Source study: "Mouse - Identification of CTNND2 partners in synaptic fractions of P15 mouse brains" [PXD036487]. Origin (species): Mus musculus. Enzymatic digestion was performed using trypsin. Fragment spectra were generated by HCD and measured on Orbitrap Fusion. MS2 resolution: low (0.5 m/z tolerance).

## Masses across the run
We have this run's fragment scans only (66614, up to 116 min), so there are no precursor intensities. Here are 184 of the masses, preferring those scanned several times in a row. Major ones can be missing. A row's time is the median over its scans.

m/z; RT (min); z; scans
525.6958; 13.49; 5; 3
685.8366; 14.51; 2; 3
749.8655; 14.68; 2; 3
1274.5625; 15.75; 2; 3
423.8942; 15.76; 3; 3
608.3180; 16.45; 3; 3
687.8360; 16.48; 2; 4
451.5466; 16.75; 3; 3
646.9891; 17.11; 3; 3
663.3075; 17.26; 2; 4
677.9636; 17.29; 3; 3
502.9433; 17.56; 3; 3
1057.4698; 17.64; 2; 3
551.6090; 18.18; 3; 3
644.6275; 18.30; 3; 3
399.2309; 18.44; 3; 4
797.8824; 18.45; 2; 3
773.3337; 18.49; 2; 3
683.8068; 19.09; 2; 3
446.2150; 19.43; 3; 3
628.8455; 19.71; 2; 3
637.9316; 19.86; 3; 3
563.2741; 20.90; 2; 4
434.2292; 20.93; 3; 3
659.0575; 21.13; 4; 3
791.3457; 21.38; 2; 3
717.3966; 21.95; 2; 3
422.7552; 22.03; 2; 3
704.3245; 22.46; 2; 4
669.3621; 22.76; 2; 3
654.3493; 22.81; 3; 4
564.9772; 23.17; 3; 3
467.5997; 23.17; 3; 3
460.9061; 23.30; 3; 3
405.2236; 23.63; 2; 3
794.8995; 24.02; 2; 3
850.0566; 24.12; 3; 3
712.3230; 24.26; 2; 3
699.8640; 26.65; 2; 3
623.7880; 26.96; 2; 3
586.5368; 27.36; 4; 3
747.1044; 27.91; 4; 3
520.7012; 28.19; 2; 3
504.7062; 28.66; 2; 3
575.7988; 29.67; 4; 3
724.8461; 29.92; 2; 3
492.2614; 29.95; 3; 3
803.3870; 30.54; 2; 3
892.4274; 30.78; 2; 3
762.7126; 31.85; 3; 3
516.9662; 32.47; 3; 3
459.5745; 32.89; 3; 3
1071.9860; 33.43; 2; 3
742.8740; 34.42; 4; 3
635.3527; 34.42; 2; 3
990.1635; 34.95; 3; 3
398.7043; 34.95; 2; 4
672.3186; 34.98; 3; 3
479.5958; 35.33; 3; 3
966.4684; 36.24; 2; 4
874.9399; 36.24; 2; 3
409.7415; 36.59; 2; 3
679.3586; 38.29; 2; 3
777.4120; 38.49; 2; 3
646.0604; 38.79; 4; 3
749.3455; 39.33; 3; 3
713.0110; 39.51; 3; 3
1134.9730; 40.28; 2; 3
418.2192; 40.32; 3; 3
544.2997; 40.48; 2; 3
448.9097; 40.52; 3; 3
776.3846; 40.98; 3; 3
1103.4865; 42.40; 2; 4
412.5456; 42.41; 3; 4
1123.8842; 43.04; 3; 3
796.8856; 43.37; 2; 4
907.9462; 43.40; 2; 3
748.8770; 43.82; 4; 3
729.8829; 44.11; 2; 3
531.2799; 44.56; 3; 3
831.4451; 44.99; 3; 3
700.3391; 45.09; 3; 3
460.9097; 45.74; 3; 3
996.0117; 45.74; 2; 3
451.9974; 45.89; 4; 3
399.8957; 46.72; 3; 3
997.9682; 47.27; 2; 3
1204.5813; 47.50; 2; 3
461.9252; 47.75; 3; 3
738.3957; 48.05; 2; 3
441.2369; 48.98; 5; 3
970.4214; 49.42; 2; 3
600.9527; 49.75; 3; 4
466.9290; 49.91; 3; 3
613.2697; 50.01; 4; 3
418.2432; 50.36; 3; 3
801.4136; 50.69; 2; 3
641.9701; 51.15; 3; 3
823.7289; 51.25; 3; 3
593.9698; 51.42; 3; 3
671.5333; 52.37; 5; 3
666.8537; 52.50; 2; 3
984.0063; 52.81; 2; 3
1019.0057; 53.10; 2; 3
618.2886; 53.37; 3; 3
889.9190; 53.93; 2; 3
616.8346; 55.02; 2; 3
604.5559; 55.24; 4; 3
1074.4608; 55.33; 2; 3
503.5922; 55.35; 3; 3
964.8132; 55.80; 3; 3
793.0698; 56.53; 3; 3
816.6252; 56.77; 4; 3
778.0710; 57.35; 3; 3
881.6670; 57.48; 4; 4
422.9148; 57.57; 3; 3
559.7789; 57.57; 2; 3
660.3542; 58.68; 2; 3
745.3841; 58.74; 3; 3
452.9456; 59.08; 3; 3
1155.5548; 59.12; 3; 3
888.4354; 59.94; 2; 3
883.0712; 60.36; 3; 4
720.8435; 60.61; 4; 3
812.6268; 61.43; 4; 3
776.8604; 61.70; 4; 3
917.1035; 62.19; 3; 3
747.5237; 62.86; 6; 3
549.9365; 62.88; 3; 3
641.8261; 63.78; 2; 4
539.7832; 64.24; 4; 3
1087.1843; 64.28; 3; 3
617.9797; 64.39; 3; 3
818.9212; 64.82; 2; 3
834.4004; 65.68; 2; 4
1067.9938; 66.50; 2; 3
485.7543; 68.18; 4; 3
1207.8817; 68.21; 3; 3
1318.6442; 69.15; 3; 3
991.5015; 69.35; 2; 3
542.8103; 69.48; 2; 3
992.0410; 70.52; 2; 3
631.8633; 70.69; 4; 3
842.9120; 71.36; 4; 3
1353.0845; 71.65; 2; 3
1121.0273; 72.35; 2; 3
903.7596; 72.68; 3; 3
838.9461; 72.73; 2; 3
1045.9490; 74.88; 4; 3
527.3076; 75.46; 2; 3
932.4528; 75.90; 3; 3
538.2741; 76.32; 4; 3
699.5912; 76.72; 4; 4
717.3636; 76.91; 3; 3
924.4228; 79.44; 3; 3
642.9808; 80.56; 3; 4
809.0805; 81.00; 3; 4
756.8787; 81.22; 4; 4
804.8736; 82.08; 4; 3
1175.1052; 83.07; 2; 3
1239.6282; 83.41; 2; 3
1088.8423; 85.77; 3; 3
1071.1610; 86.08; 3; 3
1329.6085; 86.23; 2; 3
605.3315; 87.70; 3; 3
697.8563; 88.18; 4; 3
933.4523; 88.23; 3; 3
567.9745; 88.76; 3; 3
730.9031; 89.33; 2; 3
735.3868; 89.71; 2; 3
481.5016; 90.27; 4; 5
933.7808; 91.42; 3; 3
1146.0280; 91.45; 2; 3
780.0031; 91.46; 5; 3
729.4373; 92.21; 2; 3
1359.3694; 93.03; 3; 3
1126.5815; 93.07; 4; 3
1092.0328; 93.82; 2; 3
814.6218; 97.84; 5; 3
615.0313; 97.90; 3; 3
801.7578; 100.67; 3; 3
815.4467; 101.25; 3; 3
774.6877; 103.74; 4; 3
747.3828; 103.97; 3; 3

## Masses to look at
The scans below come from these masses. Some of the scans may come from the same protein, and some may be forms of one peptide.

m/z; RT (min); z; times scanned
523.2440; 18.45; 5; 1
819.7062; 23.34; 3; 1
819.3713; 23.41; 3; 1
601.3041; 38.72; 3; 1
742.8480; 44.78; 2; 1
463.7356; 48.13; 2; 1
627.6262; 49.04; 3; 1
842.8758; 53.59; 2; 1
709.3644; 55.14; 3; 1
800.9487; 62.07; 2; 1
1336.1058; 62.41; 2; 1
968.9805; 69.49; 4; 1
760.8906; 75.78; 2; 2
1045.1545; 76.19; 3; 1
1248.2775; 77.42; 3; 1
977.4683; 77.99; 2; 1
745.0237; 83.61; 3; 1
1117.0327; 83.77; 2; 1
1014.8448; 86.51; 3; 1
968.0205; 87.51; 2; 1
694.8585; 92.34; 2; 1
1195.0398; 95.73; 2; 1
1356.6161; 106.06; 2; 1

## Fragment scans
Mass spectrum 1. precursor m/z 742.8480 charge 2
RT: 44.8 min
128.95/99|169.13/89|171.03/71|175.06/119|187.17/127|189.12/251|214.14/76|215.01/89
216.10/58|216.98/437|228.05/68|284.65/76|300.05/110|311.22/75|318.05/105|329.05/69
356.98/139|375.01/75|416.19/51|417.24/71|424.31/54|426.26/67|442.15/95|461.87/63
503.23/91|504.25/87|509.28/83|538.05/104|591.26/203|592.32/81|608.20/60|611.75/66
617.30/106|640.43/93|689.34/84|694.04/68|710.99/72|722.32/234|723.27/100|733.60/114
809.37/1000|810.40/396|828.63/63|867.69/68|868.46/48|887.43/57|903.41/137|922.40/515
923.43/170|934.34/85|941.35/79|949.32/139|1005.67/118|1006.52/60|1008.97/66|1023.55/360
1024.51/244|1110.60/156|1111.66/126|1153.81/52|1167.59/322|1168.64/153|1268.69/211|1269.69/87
Ion assignments: 175.06 [y1 +R]; 417.24 [y3 +LE]; 504.25 [y4 +S]; 591.26 [y5 +S]; 722.32 [y6 +M]; 809.37 [y7 +S]; 922.40 [y8 +I]; 461.87 [y8++]; 1023.55 [y9 +T]; 1110.60 [y10 +S]; 1167.59 [y11 +G]; 1268.69 [y12 +T]; 216.98 [b2 +SE]; 318.05 [b3 +T]; 375.01 [b4 +G]; 503.23 [y9-H2O++]; 300.05 [b3-H2O]; 356.98 [b4-H2O]; 189.12 [a2]; 592.32 [y5 isotope]; 723.27 [y6 isotope]; 810.40 [y7 isotope]; 923.43 [y8 isotope]; 1024.51 [y9 isotope]; 1111.66 [y10 isotope]; 1168.64 [y11 isotope]; 1269.69 [y12 isotope]
Putative peptide: SETGSTISMSSLER
How sure: near certain, 99%
Source protein: Adhesion G protein-coupled receptor B3 (Adgrb3, Q80ZF8)

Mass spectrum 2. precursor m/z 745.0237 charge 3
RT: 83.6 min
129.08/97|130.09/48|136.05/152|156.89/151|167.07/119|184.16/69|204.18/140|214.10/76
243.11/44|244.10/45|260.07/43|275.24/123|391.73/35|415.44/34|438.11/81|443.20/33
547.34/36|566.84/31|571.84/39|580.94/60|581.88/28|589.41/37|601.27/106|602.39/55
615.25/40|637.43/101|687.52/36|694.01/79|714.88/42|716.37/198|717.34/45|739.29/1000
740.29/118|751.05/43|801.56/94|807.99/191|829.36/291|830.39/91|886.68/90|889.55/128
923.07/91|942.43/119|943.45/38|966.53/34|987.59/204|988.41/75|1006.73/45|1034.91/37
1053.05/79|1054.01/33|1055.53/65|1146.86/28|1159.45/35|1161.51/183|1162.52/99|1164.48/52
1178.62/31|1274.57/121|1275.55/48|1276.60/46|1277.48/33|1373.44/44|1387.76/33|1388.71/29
Ion assignments: 204.18 [y2 +GK]; 275.24 [y3 +A]; 438.11 [y4 +Y]; 601.27 [y5 +Y]; 716.37 [y6 +D]; 829.36 [y7 +L]; 415.44 [y7++]; 942.43 [y8 +L]; 1055.53 [y9 +L]; 801.56 [y14++]; 923.07 [y16++ +NE]; 987.59 [y17++ +E]; 1053.05 [y18++ +M]; 260.07 [b2 +QM]; 1178.62 [b10]; 129.08 [y1-H2O]; 243.11 [b2-NH3]; 615.25 [b5-NH3]; 1161.51 [b10-NH3]; 1274.57 [b11-NH3]; 637.43 [b11-H2O++]; 807.99 [b14-H2O++]; 889.55 [b15-H2O++]; 739.29 [precursor-H2O+++]; 136.05 [immonium Y]; 602.39 [y5 isotope]; 717.34 [y6 isotope]; 830.39 [y7 isotope]; 943.45 [y8 isotope]; 1162.52 [b10-NH3 isotope]; 1275.55 [b11-NH3 isotope]
Putative peptide: QMENEGRGFELLLDYYAGK
How sure: near certain, 99%
Source protein: A-kinase anchor protein SPHKAP (Sphkap, Q6NSW3)

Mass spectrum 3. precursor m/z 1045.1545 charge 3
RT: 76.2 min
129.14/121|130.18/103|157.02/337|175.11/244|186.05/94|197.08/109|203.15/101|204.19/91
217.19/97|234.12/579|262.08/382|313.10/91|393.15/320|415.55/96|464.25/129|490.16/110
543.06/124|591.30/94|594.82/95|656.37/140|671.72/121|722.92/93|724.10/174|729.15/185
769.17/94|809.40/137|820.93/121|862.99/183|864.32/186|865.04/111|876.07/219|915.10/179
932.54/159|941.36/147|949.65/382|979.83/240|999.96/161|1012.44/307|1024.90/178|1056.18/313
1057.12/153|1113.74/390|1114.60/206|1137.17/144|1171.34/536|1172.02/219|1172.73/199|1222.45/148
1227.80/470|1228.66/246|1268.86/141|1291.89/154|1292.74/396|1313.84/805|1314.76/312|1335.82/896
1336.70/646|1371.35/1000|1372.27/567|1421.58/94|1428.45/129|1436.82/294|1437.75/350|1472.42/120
Compared with scan 1, the neutral mass is about 1648.76 Da heavier. Recurring here: that scan's y1, y5, y7 and y12.
Ion assignments: 175.11 [y1 +R]; 591.30 [y5]; 809.40 [y7 +SM]; 1268.86 [y12]; 820.93 [y15++ +RSE]; 864.32 [y16++ +S]; 949.65 [y18++ +GL]; 1113.74 [y21++ +DNV]; 1171.34 [y22++ +D]; 1227.80 [y23++ +L]; 1335.82 [y25++ +SE]; 1371.35 [y26++ +A]; 1436.82 [y27++ +M]; 262.08 [b2 +NF]; 393.15 [b3 +M]; 464.25 [b4 +A]; 1012.44 [b19++]; 157.02 [y1-H2O]; 234.12 [a2]; 1056.18 [y20++ or b20++]
Putative peptide: NFMASELDDNVGLSRSETGSTISMSSLER
How sure: near certain, 99%
Source protein: Adhesion G protein-coupled receptor B3 (Adgrb3, Q80ZF8)

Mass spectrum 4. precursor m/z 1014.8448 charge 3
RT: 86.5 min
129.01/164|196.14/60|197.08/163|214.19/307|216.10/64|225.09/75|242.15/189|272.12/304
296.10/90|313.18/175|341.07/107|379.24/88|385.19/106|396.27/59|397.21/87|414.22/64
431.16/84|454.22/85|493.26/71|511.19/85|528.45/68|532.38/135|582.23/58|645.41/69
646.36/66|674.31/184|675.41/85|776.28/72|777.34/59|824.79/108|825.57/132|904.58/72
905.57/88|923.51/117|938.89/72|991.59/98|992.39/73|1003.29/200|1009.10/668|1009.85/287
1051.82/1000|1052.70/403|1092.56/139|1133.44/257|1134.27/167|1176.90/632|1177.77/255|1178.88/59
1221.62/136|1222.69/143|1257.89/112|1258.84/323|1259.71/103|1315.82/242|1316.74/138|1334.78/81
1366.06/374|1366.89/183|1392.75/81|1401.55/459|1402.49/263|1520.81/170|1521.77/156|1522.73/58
Ion assignments: 272.12 [y2 +PR]; 385.19 [y3 +I]; 532.38 [y4 +F]; 645.41 [y5 +L]; 776.28 [y6 +M]; 904.58 [y7 +Q]; 991.59 [y8 +S]; 1092.56 [y9 +T]; 1221.62 [y10 +E]; 1334.78 [y11 +L]; 1520.81 [y13 +GE]; 824.79 [y14++ +K]; 938.89 [y16++ +NI]; 1003.29 [y17++ +E]; 1051.82 [y18++ +P]; 1133.44 [y19++ +Y]; 1176.90 [y20++ +S]; 1366.06 [y23++ +TNY]; 1401.55 [y24++ +A]; 242.15 [b2 +QL]; 313.18 [b3 +A]; 414.22 [b4 +T]; 528.45 [b5 +N]; 225.09 [b2-NH3]; 296.10 [b3-NH3]; 396.27 [b4-H2O]; 397.21 [b4-NH3]; 511.19 [b5-NH3]; 674.31 [b6-NH3]; 923.51 [b8-H2O]; 214.19 [a2]; 1009.10 [precursor-H2O+++]; 675.41 [b6-NH3 isotope]; 1521.77 [y13 isotope]
Putative peptide: QLATNYSYPENIKGELETSQMLFIPR
How sure: near certain, 99%
Source protein: A-kinase anchor protein SPHKAP (Sphkap, Q6NSW3)

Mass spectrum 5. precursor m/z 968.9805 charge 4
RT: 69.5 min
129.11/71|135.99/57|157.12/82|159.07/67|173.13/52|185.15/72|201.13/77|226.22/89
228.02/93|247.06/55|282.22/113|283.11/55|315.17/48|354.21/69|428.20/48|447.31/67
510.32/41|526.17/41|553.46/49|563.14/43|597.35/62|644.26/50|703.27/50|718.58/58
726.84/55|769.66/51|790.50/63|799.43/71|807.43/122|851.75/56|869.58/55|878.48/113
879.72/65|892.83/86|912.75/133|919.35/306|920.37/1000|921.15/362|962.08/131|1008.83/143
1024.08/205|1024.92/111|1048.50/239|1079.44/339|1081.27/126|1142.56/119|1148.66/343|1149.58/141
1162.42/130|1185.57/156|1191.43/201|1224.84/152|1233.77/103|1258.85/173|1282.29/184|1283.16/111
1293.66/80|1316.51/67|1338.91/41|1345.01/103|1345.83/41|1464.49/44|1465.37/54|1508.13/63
Ion assignments: 807.43 [y8]; 878.48 [y9 +A]; 553.46 [y11++ +NL]; 1162.42 [y12 +G]; 1233.77 [y13 +A]; 1024.08 [y21++]; 1293.66 [y26++]; 1464.49 [y29++ +PLM]; 1048.50 [y31+++ +ES]; 1148.66 [y34+++ +SNV]; 1191.43 [y35+++ +Q]; 201.13 [b2 +LS]; 428.20 [b4 +VQ]; 912.75 [b17++]; 129.11 [y1-H2O]; 1079.44 [y22-H2O++]; 282.22 [b3-H2O]; 1081.27 [b20-H2O++]; 173.13 [a2]; 1185.57 [y35-H2O+++ or y35-NH3+++]
Putative peptide: LSVQSNVESPLMHEGSEPQQ(deam)ITSSAAGNLAGSITACKK as its M+2 isotope
How sure: long shot, 35%
Other candidates: LSVQSNVESPLMHEGSEPQ(deam)QITSSAAGNLAGSITACKK as its M+2 isotope (long shot, 30%); LSVQSNVESPLMHEGSEPQQITSSAAGNLAGSITACKK as its M+3 isotope (long shot, 20%); something else (long shot, 15%)
Source protein: a variant or close relative of A-kinase anchor protein SPHKAP (Sphkap, Q6NSW3)

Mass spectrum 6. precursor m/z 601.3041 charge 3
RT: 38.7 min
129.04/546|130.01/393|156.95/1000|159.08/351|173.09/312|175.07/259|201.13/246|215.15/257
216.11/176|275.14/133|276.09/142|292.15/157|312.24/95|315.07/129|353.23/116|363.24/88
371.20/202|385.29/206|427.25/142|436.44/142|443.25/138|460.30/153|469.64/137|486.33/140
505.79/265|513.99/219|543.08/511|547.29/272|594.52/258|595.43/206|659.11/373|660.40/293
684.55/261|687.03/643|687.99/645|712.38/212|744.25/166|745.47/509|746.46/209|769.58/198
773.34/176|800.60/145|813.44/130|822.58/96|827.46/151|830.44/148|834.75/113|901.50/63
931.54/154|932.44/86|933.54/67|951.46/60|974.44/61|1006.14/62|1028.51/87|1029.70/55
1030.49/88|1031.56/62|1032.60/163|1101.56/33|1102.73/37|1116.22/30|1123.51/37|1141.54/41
Ion assignments: 175.07 [y1 +R]; 276.09 [y2 +T]; 363.24 [y3 +S]; 460.30 [y4 +P]; 547.29 [y5 +S]; 660.40 [y6 +L]; 773.34 [y7 +L]; 830.44 [y8 +G]; 931.54 [y9 +T]; 1032.60 [y10 +T]; 292.15 [b5++]; 385.29 [b6++ +W]; 486.33 [b8++ +TT]; 1028.51 [b9 +G]; 1141.54 [b10 +L]; 543.08 [b15+++]; 443.25 [y4-NH3]; 505.79 [b9-H2O++]; 1123.51 [b10-H2O]; 129.04 [a1]; 159.08 [immonium W]; 932.44 [y9 isotope]; 1029.70 [b9 isotope]
Putative peptide: RSSHDWTTGLLSPSTR as its M+1 isotope
How sure: near certain, 99%
Source protein: A-kinase anchor protein SPHKAP (Sphkap, Q6NSW3)

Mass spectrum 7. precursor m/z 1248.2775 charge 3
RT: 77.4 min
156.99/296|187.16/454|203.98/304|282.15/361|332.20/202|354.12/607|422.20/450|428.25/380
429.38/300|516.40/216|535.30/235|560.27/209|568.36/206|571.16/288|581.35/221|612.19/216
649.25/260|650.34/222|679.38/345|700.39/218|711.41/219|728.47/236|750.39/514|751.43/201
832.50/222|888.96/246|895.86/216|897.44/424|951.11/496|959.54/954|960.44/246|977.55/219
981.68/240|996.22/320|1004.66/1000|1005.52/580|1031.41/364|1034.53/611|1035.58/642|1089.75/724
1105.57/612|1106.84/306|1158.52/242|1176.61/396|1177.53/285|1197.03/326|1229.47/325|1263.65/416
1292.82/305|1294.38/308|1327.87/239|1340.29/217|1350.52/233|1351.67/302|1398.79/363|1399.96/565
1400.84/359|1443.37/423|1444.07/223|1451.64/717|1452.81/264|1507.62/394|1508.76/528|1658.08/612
Ion assignments: 422.20 [y4]; 535.30 [y5 +I]; 679.38 [y7 +GS]; 750.39 [y8 +A]; 977.55 [y10 +NL]; 1034.53 [y11 +G]; 1105.57 [y12 +A]; 1176.61 [y13 +A]; 1263.65 [y14 +S]; 1451.64 [y16 +TS]; 959.54 [y20++]; 1229.47 [y25++]; 1294.38 [y26++ +M]; 1399.96 [y28++ +PL]; 1443.37 [y29++ +S]; 1507.62 [y30++ +E]; 1658.08 [y33++ +SNV]; 428.25 [b4]; 728.47 [b7 +SNV]; 1089.75 [b20++]; 1197.03 [b22++ +IT]; 1158.52 [y13-H2O]; 282.15 [b3-H2O]; 711.41 [b7-NH3]; 700.39 [a7]; 751.43 [y8 isotope]; 1177.53 [y13 isotope]; 1452.81 [y16 isotope]
Putative peptide: LSVQSNVESPLMHEGSEPQQITSSAAGNLAGSITACK as its M+1 isotope
How sure: very likely, 95%
Source protein: a variant or close relative of A-kinase anchor protein SPHKAP (Sphkap, Q6NSW3)

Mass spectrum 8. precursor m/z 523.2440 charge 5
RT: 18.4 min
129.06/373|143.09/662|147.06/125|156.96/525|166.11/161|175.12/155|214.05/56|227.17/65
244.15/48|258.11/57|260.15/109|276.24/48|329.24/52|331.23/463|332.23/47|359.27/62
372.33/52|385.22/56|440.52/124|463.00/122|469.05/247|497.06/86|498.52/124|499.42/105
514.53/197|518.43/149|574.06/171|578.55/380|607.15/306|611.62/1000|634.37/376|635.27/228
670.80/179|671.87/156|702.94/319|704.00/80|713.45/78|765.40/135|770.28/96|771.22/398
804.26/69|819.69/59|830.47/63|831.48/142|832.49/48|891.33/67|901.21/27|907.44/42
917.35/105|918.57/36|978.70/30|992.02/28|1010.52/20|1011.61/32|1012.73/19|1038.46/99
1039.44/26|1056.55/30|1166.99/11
Ion assignments: 175.12 [y1 +R]; 331.23 [y2 +R]; 166.11 [y2++]; 574.06 [y4 +NE]; 634.37 [y10++]; 702.94 [y11++ +H]; 469.05 [y11+++]; 670.80 [y16+++]; 359.27 [b4]; 143.09 [a2]; 771.22 [y12++ or y19+++]
Putative peptide: GIMGEDTRNPHHTLNYDSNERR
How sure: very likely, 95%
Source protein: A-kinase anchor protein SPHKAP (Sphkap, Q6NSW3)

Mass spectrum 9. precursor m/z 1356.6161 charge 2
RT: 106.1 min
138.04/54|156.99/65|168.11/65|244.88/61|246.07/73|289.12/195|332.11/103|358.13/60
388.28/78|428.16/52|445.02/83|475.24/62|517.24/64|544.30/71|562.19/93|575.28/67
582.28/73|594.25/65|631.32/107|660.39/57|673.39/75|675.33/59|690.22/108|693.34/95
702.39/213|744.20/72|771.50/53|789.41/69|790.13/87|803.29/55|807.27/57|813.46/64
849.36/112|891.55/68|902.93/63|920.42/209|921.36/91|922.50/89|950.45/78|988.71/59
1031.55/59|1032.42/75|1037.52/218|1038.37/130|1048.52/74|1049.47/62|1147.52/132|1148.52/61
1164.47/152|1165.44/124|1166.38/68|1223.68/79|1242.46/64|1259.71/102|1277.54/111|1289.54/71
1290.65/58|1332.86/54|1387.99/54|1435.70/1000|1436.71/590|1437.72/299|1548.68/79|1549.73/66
Ion assignments: 289.12 [y3 +AAK]; 388.28 [y4 +V]; 517.24 [y5 +E]; 631.32 [y6 +N]; 702.39 [y7 +A]; 849.36 [y8 +F]; 950.45 [y9 +T]; 1037.52 [y10 +S]; 1223.68 [y12 +SV]; 1435.70 [y14 +PD]; 475.24 [b4]; 562.19 [b5 +S]; 693.34 [b6 +M]; 807.27 [b7 +N]; 920.42 [b8 +L]; 1164.47 [b10 +ED]; 1277.54 [b11 +I]; 544.30 [b5-H2O]; 675.33 [b6-H2O]; 789.41 [b7-H2O]; 790.13 [b7-NH3]; 1031.55 [b9-H2O]; 1032.42 [b9-NH3]; 1147.52 [b10-NH3]; 921.36 [b8 isotope]; 1038.37 [y10 isotope]; 1148.52 [b10-NH3 isotope]; 1165.44 [b10 isotope]; 1436.71 [y14 isotope]
Putative peptide: VMDESMNLEDIPDSVSTFANEVAAK
How sure: near certain, 99%
Source protein: A-kinase anchor protein SPHKAP (Sphkap, Q6NSW3)

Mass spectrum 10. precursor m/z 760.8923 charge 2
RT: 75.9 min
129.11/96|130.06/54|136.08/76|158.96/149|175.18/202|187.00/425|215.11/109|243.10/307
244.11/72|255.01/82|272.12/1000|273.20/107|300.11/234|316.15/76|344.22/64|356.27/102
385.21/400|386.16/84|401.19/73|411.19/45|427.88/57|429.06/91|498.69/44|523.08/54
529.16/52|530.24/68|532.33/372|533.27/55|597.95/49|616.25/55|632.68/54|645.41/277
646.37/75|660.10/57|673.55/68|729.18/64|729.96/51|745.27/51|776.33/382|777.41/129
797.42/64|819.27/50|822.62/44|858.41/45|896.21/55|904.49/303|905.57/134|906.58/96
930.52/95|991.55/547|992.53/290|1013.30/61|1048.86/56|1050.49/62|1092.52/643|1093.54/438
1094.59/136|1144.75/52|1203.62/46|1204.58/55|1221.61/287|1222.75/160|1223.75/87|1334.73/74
Compared with scan 4, the neutral mass is about 1521.74 Da lighter. Recurring here: that scan's y4, y5, y6, y7, y8, y9, y10 and y11.
Ion assignments: 175.18 [y1 +R]; 385.21 [y3 +IP]; 532.33 [y4 +F]; 645.41 [y5 +L]; 776.33 [y6 +M]; 904.49 [y7 +Q]; 991.55 [y8 +S]; 1092.52 [y9 +T]; 1221.61 [y10 +E]; 1334.73 [y11 +L]; 187.00 [b2 +GE]; 300.11 [b3 +L]; 429.06 [b4 +E]; 530.24 [b5 +T]; 745.27 [b7 +SQ]; 255.01 [y2-NH3]; 1203.62 [y10-H2O]; 1204.58 [y10-NH3]; 411.19 [b4-H2O]; 858.41 [b8-H2O]; 158.96 [a2]; 401.19 [a4]; 272.12 [y2 or a3]; 386.16 [y3 isotope]; 533.27 [y4 isotope]; 646.37 [y5 isotope]; 777.41 [y6 isotope]; 905.57 [y7 isotope]; 992.53 [y8 isotope]; 1093.54 [y9 isotope]; 1222.75 [y10 isotope]
Putative peptide: GELETSQMLFIPR
How sure: near certain, 99%
Source protein: A-kinase anchor protein SPHKAP (Sphkap, Q6NSW3)

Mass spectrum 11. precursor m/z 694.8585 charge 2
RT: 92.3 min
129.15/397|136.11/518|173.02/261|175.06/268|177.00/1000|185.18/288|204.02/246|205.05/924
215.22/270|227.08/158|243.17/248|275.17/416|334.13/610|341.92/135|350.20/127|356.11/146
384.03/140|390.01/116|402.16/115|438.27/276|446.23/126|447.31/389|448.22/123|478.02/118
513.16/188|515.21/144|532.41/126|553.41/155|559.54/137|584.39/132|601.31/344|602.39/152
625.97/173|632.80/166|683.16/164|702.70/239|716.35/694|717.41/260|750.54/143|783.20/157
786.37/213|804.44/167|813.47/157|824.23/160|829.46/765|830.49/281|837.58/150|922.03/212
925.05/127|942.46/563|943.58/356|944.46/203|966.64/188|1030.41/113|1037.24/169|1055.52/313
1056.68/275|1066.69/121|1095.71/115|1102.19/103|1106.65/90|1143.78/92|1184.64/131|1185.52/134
Against scan 2, the neutral mass is about 844.35 Da lighter. The peaks in common include scan 2's y2, y3, y4, y5, y6, y7, y8 and y9. Moved by the same mass: scan 2's b10 to 334.13 (b3 here).
Ion assignments: 204.02 [y2 +GK]; 275.17 [y3 +A]; 438.27 [y4 +Y]; 601.31 [y5 +Y]; 716.35 [y6 +D]; 829.46 [y7 +L]; 942.46 [y8 +L]; 1055.52 [y9 +L]; 1184.64 [y10 +E]; 205.05 [b2 +GF]; 334.13 [b3 +E]; 447.31 [b4 +L]; 1185.52 [b10]; 129.15 [y1-H2O]; 177.00 [a2]; 136.11 [immonium Y]; 448.22 [b4 isotope]; 602.39 [y5 isotope]; 717.41 [y6 isotope]; 830.49 [y7 isotope]; 943.58 [y8 isotope]
Putative peptide: GFELLLDYYAGK
How sure: near certain, 99%
Source protein: A-kinase anchor protein SPHKAP (Sphkap, Q6NSW3)

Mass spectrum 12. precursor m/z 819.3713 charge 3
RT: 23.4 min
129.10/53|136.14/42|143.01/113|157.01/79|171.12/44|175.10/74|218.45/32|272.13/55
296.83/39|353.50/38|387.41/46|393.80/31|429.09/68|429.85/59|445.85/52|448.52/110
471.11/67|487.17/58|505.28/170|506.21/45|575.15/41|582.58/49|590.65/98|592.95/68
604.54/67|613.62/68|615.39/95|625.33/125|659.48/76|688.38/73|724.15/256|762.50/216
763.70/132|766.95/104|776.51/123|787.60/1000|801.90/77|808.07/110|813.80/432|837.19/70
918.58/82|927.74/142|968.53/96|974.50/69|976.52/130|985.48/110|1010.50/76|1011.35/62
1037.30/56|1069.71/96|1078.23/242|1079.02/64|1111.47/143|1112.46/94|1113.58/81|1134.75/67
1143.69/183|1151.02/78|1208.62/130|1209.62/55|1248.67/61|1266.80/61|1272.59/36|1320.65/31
Ion assignments: 175.10 [y1 +R]; 505.28 [y4 +SNE]; 1010.50 [y8]; 1111.47 [y9 +T]; 1248.67 [y10 +H]; 927.74 [y15++]; 1078.23 [y18++ +GED]; 1143.69 [y19++ +M]; 171.12 [b2 +GI]; 974.50 [b9]; 1208.62 [b11 +PH]; 724.15 [b13++ +HT]; 487.17 [y4-H2O]; 143.01 [a2]; 813.80 [precursor-H2O+++]; 136.14 [immonium Y]; 506.21 [y4 isotope]; 1011.35 [y8 isotope]; 1112.46 [y9 isotope]; 1209.62 [b11 isotope]
Putative peptide: GIMGEDTRNPHHTLNYDSNER
How sure: near certain, 99%
Source protein: A-kinase anchor protein SPHKAP (Sphkap, Q6NSW3)

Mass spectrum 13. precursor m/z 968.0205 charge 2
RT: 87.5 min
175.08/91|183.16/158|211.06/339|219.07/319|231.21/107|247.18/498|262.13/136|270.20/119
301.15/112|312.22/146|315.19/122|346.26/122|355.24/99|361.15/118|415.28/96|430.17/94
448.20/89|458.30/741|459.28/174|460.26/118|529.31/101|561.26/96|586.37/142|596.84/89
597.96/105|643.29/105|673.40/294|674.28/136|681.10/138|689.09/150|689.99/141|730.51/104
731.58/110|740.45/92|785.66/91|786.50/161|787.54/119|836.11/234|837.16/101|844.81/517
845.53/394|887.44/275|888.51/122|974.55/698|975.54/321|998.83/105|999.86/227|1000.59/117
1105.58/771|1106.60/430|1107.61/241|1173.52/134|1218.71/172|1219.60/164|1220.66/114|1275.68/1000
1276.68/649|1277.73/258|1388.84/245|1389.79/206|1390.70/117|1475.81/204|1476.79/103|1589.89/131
Ion assignments: 175.08 [y1 +R]; 262.13 [y2 +S]; 361.15 [y3 +V]; 458.30 [y4 +P]; 586.37 [y5 +Q]; 673.40 [y6 +S]; 786.50 [y7 +L]; 887.44 [y8 +T]; 974.55 [y9 +S]; 1105.58 [y10 +M]; 1218.71 [y11 +L]; 1275.68 [y12 +G]; 1388.84 [y13 +L]; 1475.81 [y14 +S]; 1589.89 [y15 +N]; 844.81 [y16++ +V]; 247.18 [b2 +VF]; 346.26 [b3 +V]; 460.26 [b4 +N]; 836.11 [y16-H2O++]; 529.31 [b5-H2O]; 643.29 [b6-NH3]; 219.07 [a2]; 459.28 [y4 isotope]; 674.28 [y6 isotope]; 888.51 [y8 isotope]; 975.54 [y9 isotope]; 1106.60 [y10 isotope]; 1219.60 [y11 isotope]; 1276.68 [y12 isotope]; 1389.79 [y13 isotope]; 1476.79 [y14 isotope]
Putative peptide: VFVNSLGLMSTLSQPVSR
How sure: near certain, 99%
Source protein: A-kinase anchor protein SPHKAP (Sphkap, Q6NSW3)

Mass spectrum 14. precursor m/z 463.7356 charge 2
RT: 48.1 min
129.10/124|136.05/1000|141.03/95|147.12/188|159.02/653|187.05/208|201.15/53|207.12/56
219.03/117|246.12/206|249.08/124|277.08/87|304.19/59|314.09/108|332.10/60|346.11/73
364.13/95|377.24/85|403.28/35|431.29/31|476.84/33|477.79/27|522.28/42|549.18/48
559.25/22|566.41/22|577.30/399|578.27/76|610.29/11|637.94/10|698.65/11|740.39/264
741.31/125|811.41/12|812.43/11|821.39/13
Ion assignments: 147.12 [y1 +K]; 246.12 [y2 +V]; 377.24 [y3 +M]; 577.30 [y5 +LS]; 740.39 [y6 +Y]; 811.41 [y7 +A]; 187.05 [b2 +DA]; 129.10 [y1-H2O]; 559.25 [y5-H2O]; 332.10 [b3-H2O]; 159.02 [a2]; 522.28 [a5]; 136.05 [immonium Y]; 578.27 [y5 isotope]; 741.31 [y6 isotope]
Putative peptide: DAYLSMVK
How sure: near certain, 99%
Source protein: A-kinase anchor protein SPHKAP (Sphkap, Q6NSW3)

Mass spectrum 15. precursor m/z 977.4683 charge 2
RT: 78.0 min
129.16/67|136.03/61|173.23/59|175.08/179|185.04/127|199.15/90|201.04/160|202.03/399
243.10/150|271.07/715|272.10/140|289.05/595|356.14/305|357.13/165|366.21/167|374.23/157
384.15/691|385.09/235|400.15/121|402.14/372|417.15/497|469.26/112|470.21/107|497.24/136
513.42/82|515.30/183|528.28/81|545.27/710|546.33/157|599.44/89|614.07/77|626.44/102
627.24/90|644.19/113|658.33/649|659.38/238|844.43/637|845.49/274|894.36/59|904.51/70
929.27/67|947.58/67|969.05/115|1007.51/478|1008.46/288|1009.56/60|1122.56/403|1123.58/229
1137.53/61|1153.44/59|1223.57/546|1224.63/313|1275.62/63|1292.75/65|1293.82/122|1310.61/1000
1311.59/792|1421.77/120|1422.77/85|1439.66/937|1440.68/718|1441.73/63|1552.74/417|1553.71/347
Ion assignments: 175.08 [y1 +R]; 417.15 [y3 +NQ]; 545.27 [y4 +Q]; 658.33 [y5 +L]; 844.43 [y6 +W]; 1007.51 [y7 +Y]; 1122.56 [y8 +D]; 1223.57 [y9 +T]; 1310.61 [y10 +S]; 1439.66 [y11 +E]; 1552.74 [y12 +L]; 202.03 [b2 +SN]; 289.05 [b3 +S]; 402.14 [b4 +L]; 515.30 [b5 +L]; 644.19 [b6 +E]; 947.58 [b9 +STD]; 400.15 [y3-NH3]; 528.28 [y4-NH3]; 1292.75 [y10-H2O]; 185.04 [b2-NH3]; 271.07 [b3-H2O]; 384.15 [b4-H2O]; 497.24 [b5-H2O]; 626.44 [b6-H2O]; 929.27 [b9-H2O]; 374.23 [a4]; 136.03 [immonium Y]; 546.33 [y4 isotope]; 659.38 [y5 isotope]; 845.49 [y6 isotope]; 1008.46 [y7 isotope]; 1123.58 [y8 isotope]; 1224.63 [y9 isotope]; 1311.59 [y10 isotope]; 1440.68 [y11 isotope]; 1553.71 [y12 isotope]
Putative peptide: SNSLLESTDYWLQNQR
How sure: near certain, 99%
Source protein: A-kinase anchor protein SPHKAP (Sphkap, Q6NSW3)

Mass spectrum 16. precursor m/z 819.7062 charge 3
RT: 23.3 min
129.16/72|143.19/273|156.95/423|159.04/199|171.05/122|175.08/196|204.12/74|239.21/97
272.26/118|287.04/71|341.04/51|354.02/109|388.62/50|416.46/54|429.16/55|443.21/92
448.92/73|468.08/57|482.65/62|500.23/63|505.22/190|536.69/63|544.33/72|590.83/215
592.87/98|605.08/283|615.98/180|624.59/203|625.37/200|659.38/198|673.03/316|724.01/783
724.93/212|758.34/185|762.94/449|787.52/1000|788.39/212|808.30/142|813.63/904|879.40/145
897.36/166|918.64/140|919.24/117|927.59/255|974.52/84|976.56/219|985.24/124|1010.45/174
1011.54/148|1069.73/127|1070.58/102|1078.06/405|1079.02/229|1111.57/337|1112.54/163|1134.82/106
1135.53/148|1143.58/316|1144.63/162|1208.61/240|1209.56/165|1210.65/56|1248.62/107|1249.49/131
Ion assignments: 175.08 [y1 +R]; 505.22 [y4 +SNE]; 897.36 [y7 +NYD]; 1010.45 [y8 +L]; 1111.57 [y9 +T]; 1248.62 [y10 +H]; 927.59 [y15++]; 985.24 [y16++ +D]; 1078.06 [y18++ +GE]; 1143.58 [y19++ +M]; 762.94 [y19+++]; 171.05 [b2 +GI]; 974.52 [b9]; 536.69 [b10++ +P]; 1208.61 [b11 +H]; 605.08 [b11++]; 673.03 [b12++ +H]; 724.01 [b13++ +T]; 919.24 [b16++ +LNY]; 156.95 [y1-H2O]; 287.04 [y2-NH3]; 879.40 [y7-H2O]; 615.98 [y10-H2O++]; 341.04 [b4-H2O]; 143.19 [a2]; 813.63 [precursor-H2O+++]; 1112.54 [y9 isotope]; 1209.56 [b11 isotope]
Putative peptide: GIMGEDTRNPHHTLNYDSNER as its M+1 isotope
How sure: near certain, 99%
Source protein: A-kinase anchor protein SPHKAP (Sphkap, Q6NSW3)

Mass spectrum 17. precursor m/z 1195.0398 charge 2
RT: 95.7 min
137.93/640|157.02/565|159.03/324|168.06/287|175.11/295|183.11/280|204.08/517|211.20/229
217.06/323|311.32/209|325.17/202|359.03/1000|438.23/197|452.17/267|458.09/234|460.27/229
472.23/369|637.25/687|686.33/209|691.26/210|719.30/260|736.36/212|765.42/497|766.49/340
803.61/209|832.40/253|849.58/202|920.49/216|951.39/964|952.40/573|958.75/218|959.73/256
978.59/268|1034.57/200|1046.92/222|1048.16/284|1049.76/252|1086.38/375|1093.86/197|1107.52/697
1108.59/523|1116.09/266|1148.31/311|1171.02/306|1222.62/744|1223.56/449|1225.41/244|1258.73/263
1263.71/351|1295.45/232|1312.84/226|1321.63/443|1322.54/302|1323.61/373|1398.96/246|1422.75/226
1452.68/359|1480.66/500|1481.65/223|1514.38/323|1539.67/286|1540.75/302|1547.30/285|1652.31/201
Ion assignments: 175.11 [y1 +R]; 452.17 [y4 +SCS]; 637.25 [y6 +GQ]; 765.42 [y7 +Q]; 951.39 [y8 +W]; 1107.52 [y10 +GV]; 1222.62 [y11 +D]; 1321.63 [y12 +V]; 1452.68 [y13 +M]; 1539.67 [y14 +S]; 472.23 [b4]; 849.58 [b7 +TEF]; 832.40 [b7-NH3]; 217.06 [a2]; 159.03 [immonium W]; 952.40 [y8 isotope]; 1108.59 [y10 isotope]; 1223.56 [y11 isotope]; 1322.54 [y12 isotope]; 1540.75 [y14 isotope]
Putative peptide: IMNLTEFSMVDGVWQGQSCSR as its M+1 isotope
How sure: near certain, 99%
Source protein: A-kinase anchor protein SPHKAP (Sphkap, Q6NSW3)

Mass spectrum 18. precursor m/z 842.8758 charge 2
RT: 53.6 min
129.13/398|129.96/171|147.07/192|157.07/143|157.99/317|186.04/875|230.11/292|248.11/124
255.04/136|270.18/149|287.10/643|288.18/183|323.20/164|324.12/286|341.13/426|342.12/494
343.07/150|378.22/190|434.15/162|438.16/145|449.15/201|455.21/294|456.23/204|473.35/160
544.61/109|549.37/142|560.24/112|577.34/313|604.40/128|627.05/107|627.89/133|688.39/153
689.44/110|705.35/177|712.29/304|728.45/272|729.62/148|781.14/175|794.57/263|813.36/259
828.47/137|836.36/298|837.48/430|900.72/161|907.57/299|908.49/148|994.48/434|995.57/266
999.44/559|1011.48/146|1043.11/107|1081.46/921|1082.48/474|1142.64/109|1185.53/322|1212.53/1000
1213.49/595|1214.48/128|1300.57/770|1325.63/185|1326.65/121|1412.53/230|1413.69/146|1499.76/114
Ion assignments: 147.07 [y1 +K]; 378.22 [y3 +CQ]; 449.15 [y4 +A]; 577.34 [y5 +Q]; 705.35 [y6 +Q]; 836.36 [y7 +M]; 994.48 [y9 +SA]; 1081.46 [y10 +S]; 1212.53 [y11 +M]; 1325.63 [y12 +I]; 1412.53 [y13 +S]; 1499.76 [y14 +S]; 186.04 [b2 +NA]; 473.35 [b5 +SSI]; 604.40 [b6 +M]; 129.13 [y1-H2O]; 560.24 [y5-NH3]; 688.39 [y6-NH3]; 255.04 [b3-H2O]; 342.12 [b4-H2O]; 455.21 [b5-H2O]; 157.99 [a2]; 995.57 [y9 isotope]; 1082.48 [y10 isotope]; 1213.49 [y11 isotope]; 1326.65 [y12 isotope]; 1413.69 [y13 isotope]
Putative peptide: NASSIMSSAMQQACQK
How sure: near certain, 99%
Source protein: A-kinase anchor protein SPHKAP (Sphkap, Q6NSW3)

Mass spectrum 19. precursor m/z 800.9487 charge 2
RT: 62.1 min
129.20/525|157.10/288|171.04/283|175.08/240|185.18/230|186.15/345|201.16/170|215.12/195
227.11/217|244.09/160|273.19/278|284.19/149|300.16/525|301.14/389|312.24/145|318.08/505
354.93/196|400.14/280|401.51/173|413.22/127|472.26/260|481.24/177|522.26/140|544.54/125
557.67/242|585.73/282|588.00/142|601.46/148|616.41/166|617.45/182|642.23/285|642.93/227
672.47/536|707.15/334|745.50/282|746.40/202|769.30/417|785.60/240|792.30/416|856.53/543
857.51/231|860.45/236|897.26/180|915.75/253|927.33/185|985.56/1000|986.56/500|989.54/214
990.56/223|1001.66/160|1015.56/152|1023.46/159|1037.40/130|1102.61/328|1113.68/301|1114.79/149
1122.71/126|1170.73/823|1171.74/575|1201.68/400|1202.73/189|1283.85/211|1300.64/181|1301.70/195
Ion assignments: 175.08 [y1 +R]; 472.26 [y4 +ALL]; 601.46 [y5 +E]; 672.47 [y6 +A]; 785.60 [y7 +I]; 856.53 [y8 +A]; 985.56 [y9 +E]; 1113.68 [y10 +K]; 1170.73 [y11 +G]; 1283.85 [y12 +L]; 707.15 [y13++ +E]; 318.08 [b3 +STE]; 616.41 [b6 +LGK]; 745.50 [b7 +E]; 157.10 [y1-H2O]; 171.04 [b2-H2O]; 300.16 [b3-H2O]; 413.22 [b4-H2O]; 792.30 [precursor-H2O++]; 857.51 [y8 isotope]; 986.56 [y9 isotope]; 1114.79 [y10 isotope]; 1171.74 [y11 isotope]
Putative peptide: STELGKEAIAEALLR
How sure: near certain, 99%
Source protein: A-kinase anchor protein SPHKAP (Sphkap, Q6NSW3)

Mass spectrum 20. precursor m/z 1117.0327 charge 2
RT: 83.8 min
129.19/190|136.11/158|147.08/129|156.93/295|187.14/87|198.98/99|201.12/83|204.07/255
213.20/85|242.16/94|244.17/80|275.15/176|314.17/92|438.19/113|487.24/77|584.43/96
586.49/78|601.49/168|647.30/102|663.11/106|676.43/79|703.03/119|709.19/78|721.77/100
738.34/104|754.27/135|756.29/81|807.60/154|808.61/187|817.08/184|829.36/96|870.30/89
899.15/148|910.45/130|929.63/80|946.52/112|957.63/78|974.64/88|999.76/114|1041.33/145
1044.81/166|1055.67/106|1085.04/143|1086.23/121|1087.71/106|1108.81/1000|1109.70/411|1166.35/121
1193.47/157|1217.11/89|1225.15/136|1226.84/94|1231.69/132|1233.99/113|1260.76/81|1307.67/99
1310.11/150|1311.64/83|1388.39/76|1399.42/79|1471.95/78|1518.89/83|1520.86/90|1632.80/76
The same neutral mass as scan 2, in a different charge state and at about the same time. Recurring here: that scan's y2, y3, y4, y5, y7 and y9.
Ion assignments: 147.08 [y1 +K]; 204.07 [y2 +G]; 275.15 [y3 +A]; 438.19 [y4 +Y]; 601.49 [y5 +Y]; 829.36 [y7 +LD]; 1055.67 [y9 +LL]; 703.03 [b12++]; 1632.80 [b14 +LD]; 187.14 [y2-NH3]; 242.16 [b2-H2O]; 1108.81 [precursor-NH3++]; 136.11 [immonium Y]
Putative peptide: QMENEGRGFELLLDYYAGK
How sure: very likely, 90%
Source protein: A-kinase anchor protein SPHKAP (Sphkap, Q6NSW3)

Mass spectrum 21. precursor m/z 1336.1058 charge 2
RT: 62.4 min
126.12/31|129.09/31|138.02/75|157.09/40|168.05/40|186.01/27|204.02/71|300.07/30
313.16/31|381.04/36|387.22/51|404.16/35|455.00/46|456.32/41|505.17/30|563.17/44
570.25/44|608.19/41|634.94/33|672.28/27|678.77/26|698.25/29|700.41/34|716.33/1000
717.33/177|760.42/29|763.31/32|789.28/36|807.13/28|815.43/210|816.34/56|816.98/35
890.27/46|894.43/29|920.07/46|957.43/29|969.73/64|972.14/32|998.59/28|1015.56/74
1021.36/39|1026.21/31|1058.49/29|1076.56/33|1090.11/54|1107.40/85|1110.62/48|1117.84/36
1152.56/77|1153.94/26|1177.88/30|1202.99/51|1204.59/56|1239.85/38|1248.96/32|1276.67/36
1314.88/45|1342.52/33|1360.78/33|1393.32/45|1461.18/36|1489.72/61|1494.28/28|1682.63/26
Ion assignments: 404.16 [y3 +QEK]; 505.17 [y4 +T]; 716.33 [y6 +PN]; 815.43 [y7 +V]; 1015.56 [y9 +SI]; 1360.78 [y12 +TED]; 1489.72 [y13 +E]; 763.31 [b8]; 129.09 [y1-H2O]; 998.59 [y9-NH3]; 456.32 [b5-H2O]; 717.33 [y6 isotope]; 816.34 [y7 isotope]
Putative peptide: LTTASEGCSGFQETEDSIVPNTQEK
How sure: very likely, 90%
Source protein: A-kinase anchor protein SPHKAP (Sphkap, Q6NSW3)

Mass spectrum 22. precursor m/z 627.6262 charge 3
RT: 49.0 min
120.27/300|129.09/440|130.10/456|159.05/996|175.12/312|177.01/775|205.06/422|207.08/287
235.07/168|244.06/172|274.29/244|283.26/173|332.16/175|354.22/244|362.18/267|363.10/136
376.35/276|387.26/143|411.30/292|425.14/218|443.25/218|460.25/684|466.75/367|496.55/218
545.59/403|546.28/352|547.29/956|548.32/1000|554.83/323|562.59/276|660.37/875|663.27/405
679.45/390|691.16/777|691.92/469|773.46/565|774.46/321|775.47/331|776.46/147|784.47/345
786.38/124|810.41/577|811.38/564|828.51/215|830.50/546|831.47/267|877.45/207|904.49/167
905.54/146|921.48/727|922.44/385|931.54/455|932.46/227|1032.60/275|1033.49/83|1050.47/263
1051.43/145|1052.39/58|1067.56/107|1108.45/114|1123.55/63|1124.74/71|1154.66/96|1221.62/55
Ion assignments: 175.12 [y1 +R]; 460.25 [y4 +PST]; 547.29 [y5 +S]; 274.29 [y5++]; 660.37 [y6 +L]; 773.46 [y7 +L]; 387.26 [y7++]; 830.50 [y8 +G]; 931.54 [y9 +T]; 466.75 [y9++]; 1032.60 [y10 +T]; 244.06 [b2 +RS]; 548.32 [b4 +S(ph)H]; 663.27 [b5 +D]; 332.16 [b5++]; 425.14 [b6++ +W]; 1108.45 [b9 +TTG]; 554.83 [b9++]; 1221.62 [b10 +L]; 443.25 [y4-NH3]; 283.26 [b5-H3PO4++]; 376.35 [b6-H3PO4++]; 1123.55 [b10-H3PO4]; 562.59 [b10-H3PO4++]; 129.09 [a1]; 159.05 [immonium W]; 774.46 [y7 isotope]; 831.47 [y8 isotope]; 932.46 [y9 isotope]; 1033.49 [y10 isotope]
Putative peptide: RSS(ph)HDWTTGLLSPSTR
How sure: likely, 70%
Other candidates: RS(ph)SHDWTTGLLSPSTR (long shot, 30%)
Source protein: A-kinase anchor protein SPHKAP (Sphkap, Q6NSW3)

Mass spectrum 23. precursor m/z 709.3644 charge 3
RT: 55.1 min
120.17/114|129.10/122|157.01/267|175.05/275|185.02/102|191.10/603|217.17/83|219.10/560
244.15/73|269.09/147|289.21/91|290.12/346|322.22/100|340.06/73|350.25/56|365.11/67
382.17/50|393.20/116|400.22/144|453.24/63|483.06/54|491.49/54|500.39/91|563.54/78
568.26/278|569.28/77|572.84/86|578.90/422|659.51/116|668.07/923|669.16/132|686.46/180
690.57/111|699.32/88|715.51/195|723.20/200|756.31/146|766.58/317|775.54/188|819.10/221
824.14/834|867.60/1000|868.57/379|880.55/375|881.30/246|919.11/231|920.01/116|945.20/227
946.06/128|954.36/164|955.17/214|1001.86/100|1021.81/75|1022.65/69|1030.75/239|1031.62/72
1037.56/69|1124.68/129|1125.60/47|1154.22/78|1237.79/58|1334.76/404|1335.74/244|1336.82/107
Ion assignments: 175.05 [y1 +R]; 500.39 [y4 +LVI]; 715.51 [y7 +GTG]; 1037.56 [y10 +NAH]; 1124.68 [y11 +S]; 1237.79 [y12 +L]; 1334.76 [y13 +P]; 668.07 [y13++]; 775.54 [y15++ +SQ]; 819.10 [y16++ +S]; 867.60 [y17++ +P]; 578.90 [y17+++]; 919.11 [y18++ +C]; 954.36 [y19++ +A]; 219.10 [b2 +AF]; 290.12 [b3 +A]; 393.20 [b4 +C]; 289.21 [b6++ +PS]; 157.01 [y1-H2O]; 766.58 [y15-H2O++]; 191.10 [a2]; 365.11 [a4]; 120.17 [immonium F]; 1125.60 [y11 isotope]; 1335.74 [y13 isotope]
Putative peptide: AFACPSSQPLSNAHGTGLVIR
How sure: near certain, 99%
Source protein: A-kinase anchor protein SPHKAP (Sphkap, Q6NSW3)

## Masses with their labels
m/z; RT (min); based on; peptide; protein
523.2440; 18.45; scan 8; GIMGEDTRNPHHTLNYDSNERR; Sphkap
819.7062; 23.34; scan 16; GIMGEDTRNPHHTLNYDSNER as its M+1 isotope; Sphkap
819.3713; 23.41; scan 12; GIMGEDTRNPHHTLNYDSNER; Sphkap
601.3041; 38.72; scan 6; RSSHDWTTGLLSPSTR as its M+1 isotope; Sphkap
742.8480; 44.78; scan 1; SETGSTISMSSLER; Adgrb3
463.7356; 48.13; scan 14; DAYLSMVK; Sphkap
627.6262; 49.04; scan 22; RSS(ph)HDWTTGLLSPSTR (site uncertain); Sphkap
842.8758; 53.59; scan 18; NASSIMSSAMQQACQK; Sphkap
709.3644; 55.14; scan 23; AFACPSSQPLSNAHGTGLVIR; Sphkap
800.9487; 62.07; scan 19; STELGKEAIAEALLR; Sphkap
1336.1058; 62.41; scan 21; LTTASEGCSGFQETEDSIVPNTQEK; Sphkap
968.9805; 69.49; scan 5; LSVQSNVESPLMHEGSEPQQ(deam)ITSSAAGNLAGSITACKK as its M+2 isotope (uncertain); a variant or close relative of Sphkap
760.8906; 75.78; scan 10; GELETSQMLFIPR; Sphkap
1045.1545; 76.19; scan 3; NFMASELDDNVGLSRSETGSTISMSSLER; Adgrb3
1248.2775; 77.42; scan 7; LSVQSNVESPLMHEGSEPQQITSSAAGNLAGSITACK as its M+1 isotope; a variant or close relative of Sphkap
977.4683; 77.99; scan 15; SNSLLESTDYWLQNQR; Sphkap
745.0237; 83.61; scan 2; QMENEGRGFELLLDYYAGK; Sphkap
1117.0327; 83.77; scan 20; QMENEGRGFELLLDYYAGK; Sphkap
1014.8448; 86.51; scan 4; QLATNYSYPENIKGELETSQMLFIPR; Sphkap
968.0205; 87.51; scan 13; VFVNSLGLMSTLSQPVSR; Sphkap
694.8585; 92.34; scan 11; GFELLLDYYAGK; Sphkap
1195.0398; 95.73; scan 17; IMNLTEFSMVDGVWQGQSCSR as its M+1 isotope; Sphkap
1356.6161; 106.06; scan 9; VMDESMNLEDIPDSVSTFANEVAAK; Sphkap

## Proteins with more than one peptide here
- Scans 1 and 3: 2 peptides of Adhesion G protein-coupled receptor B3 (Adgrb3, Q80ZF8). These scans cover residues 1386-1414 of its 1522 residues.
- Scans 2, 4, 5, 6, 7, 8, 9, 10, 11, 12, 13, 14, 15, 16, 17, 18, 19, 20, 21, 22 and 23: 18 peptides of A-kinase anchor protein SPHKAP (Sphkap, Q6NSW3) or of its close relatives.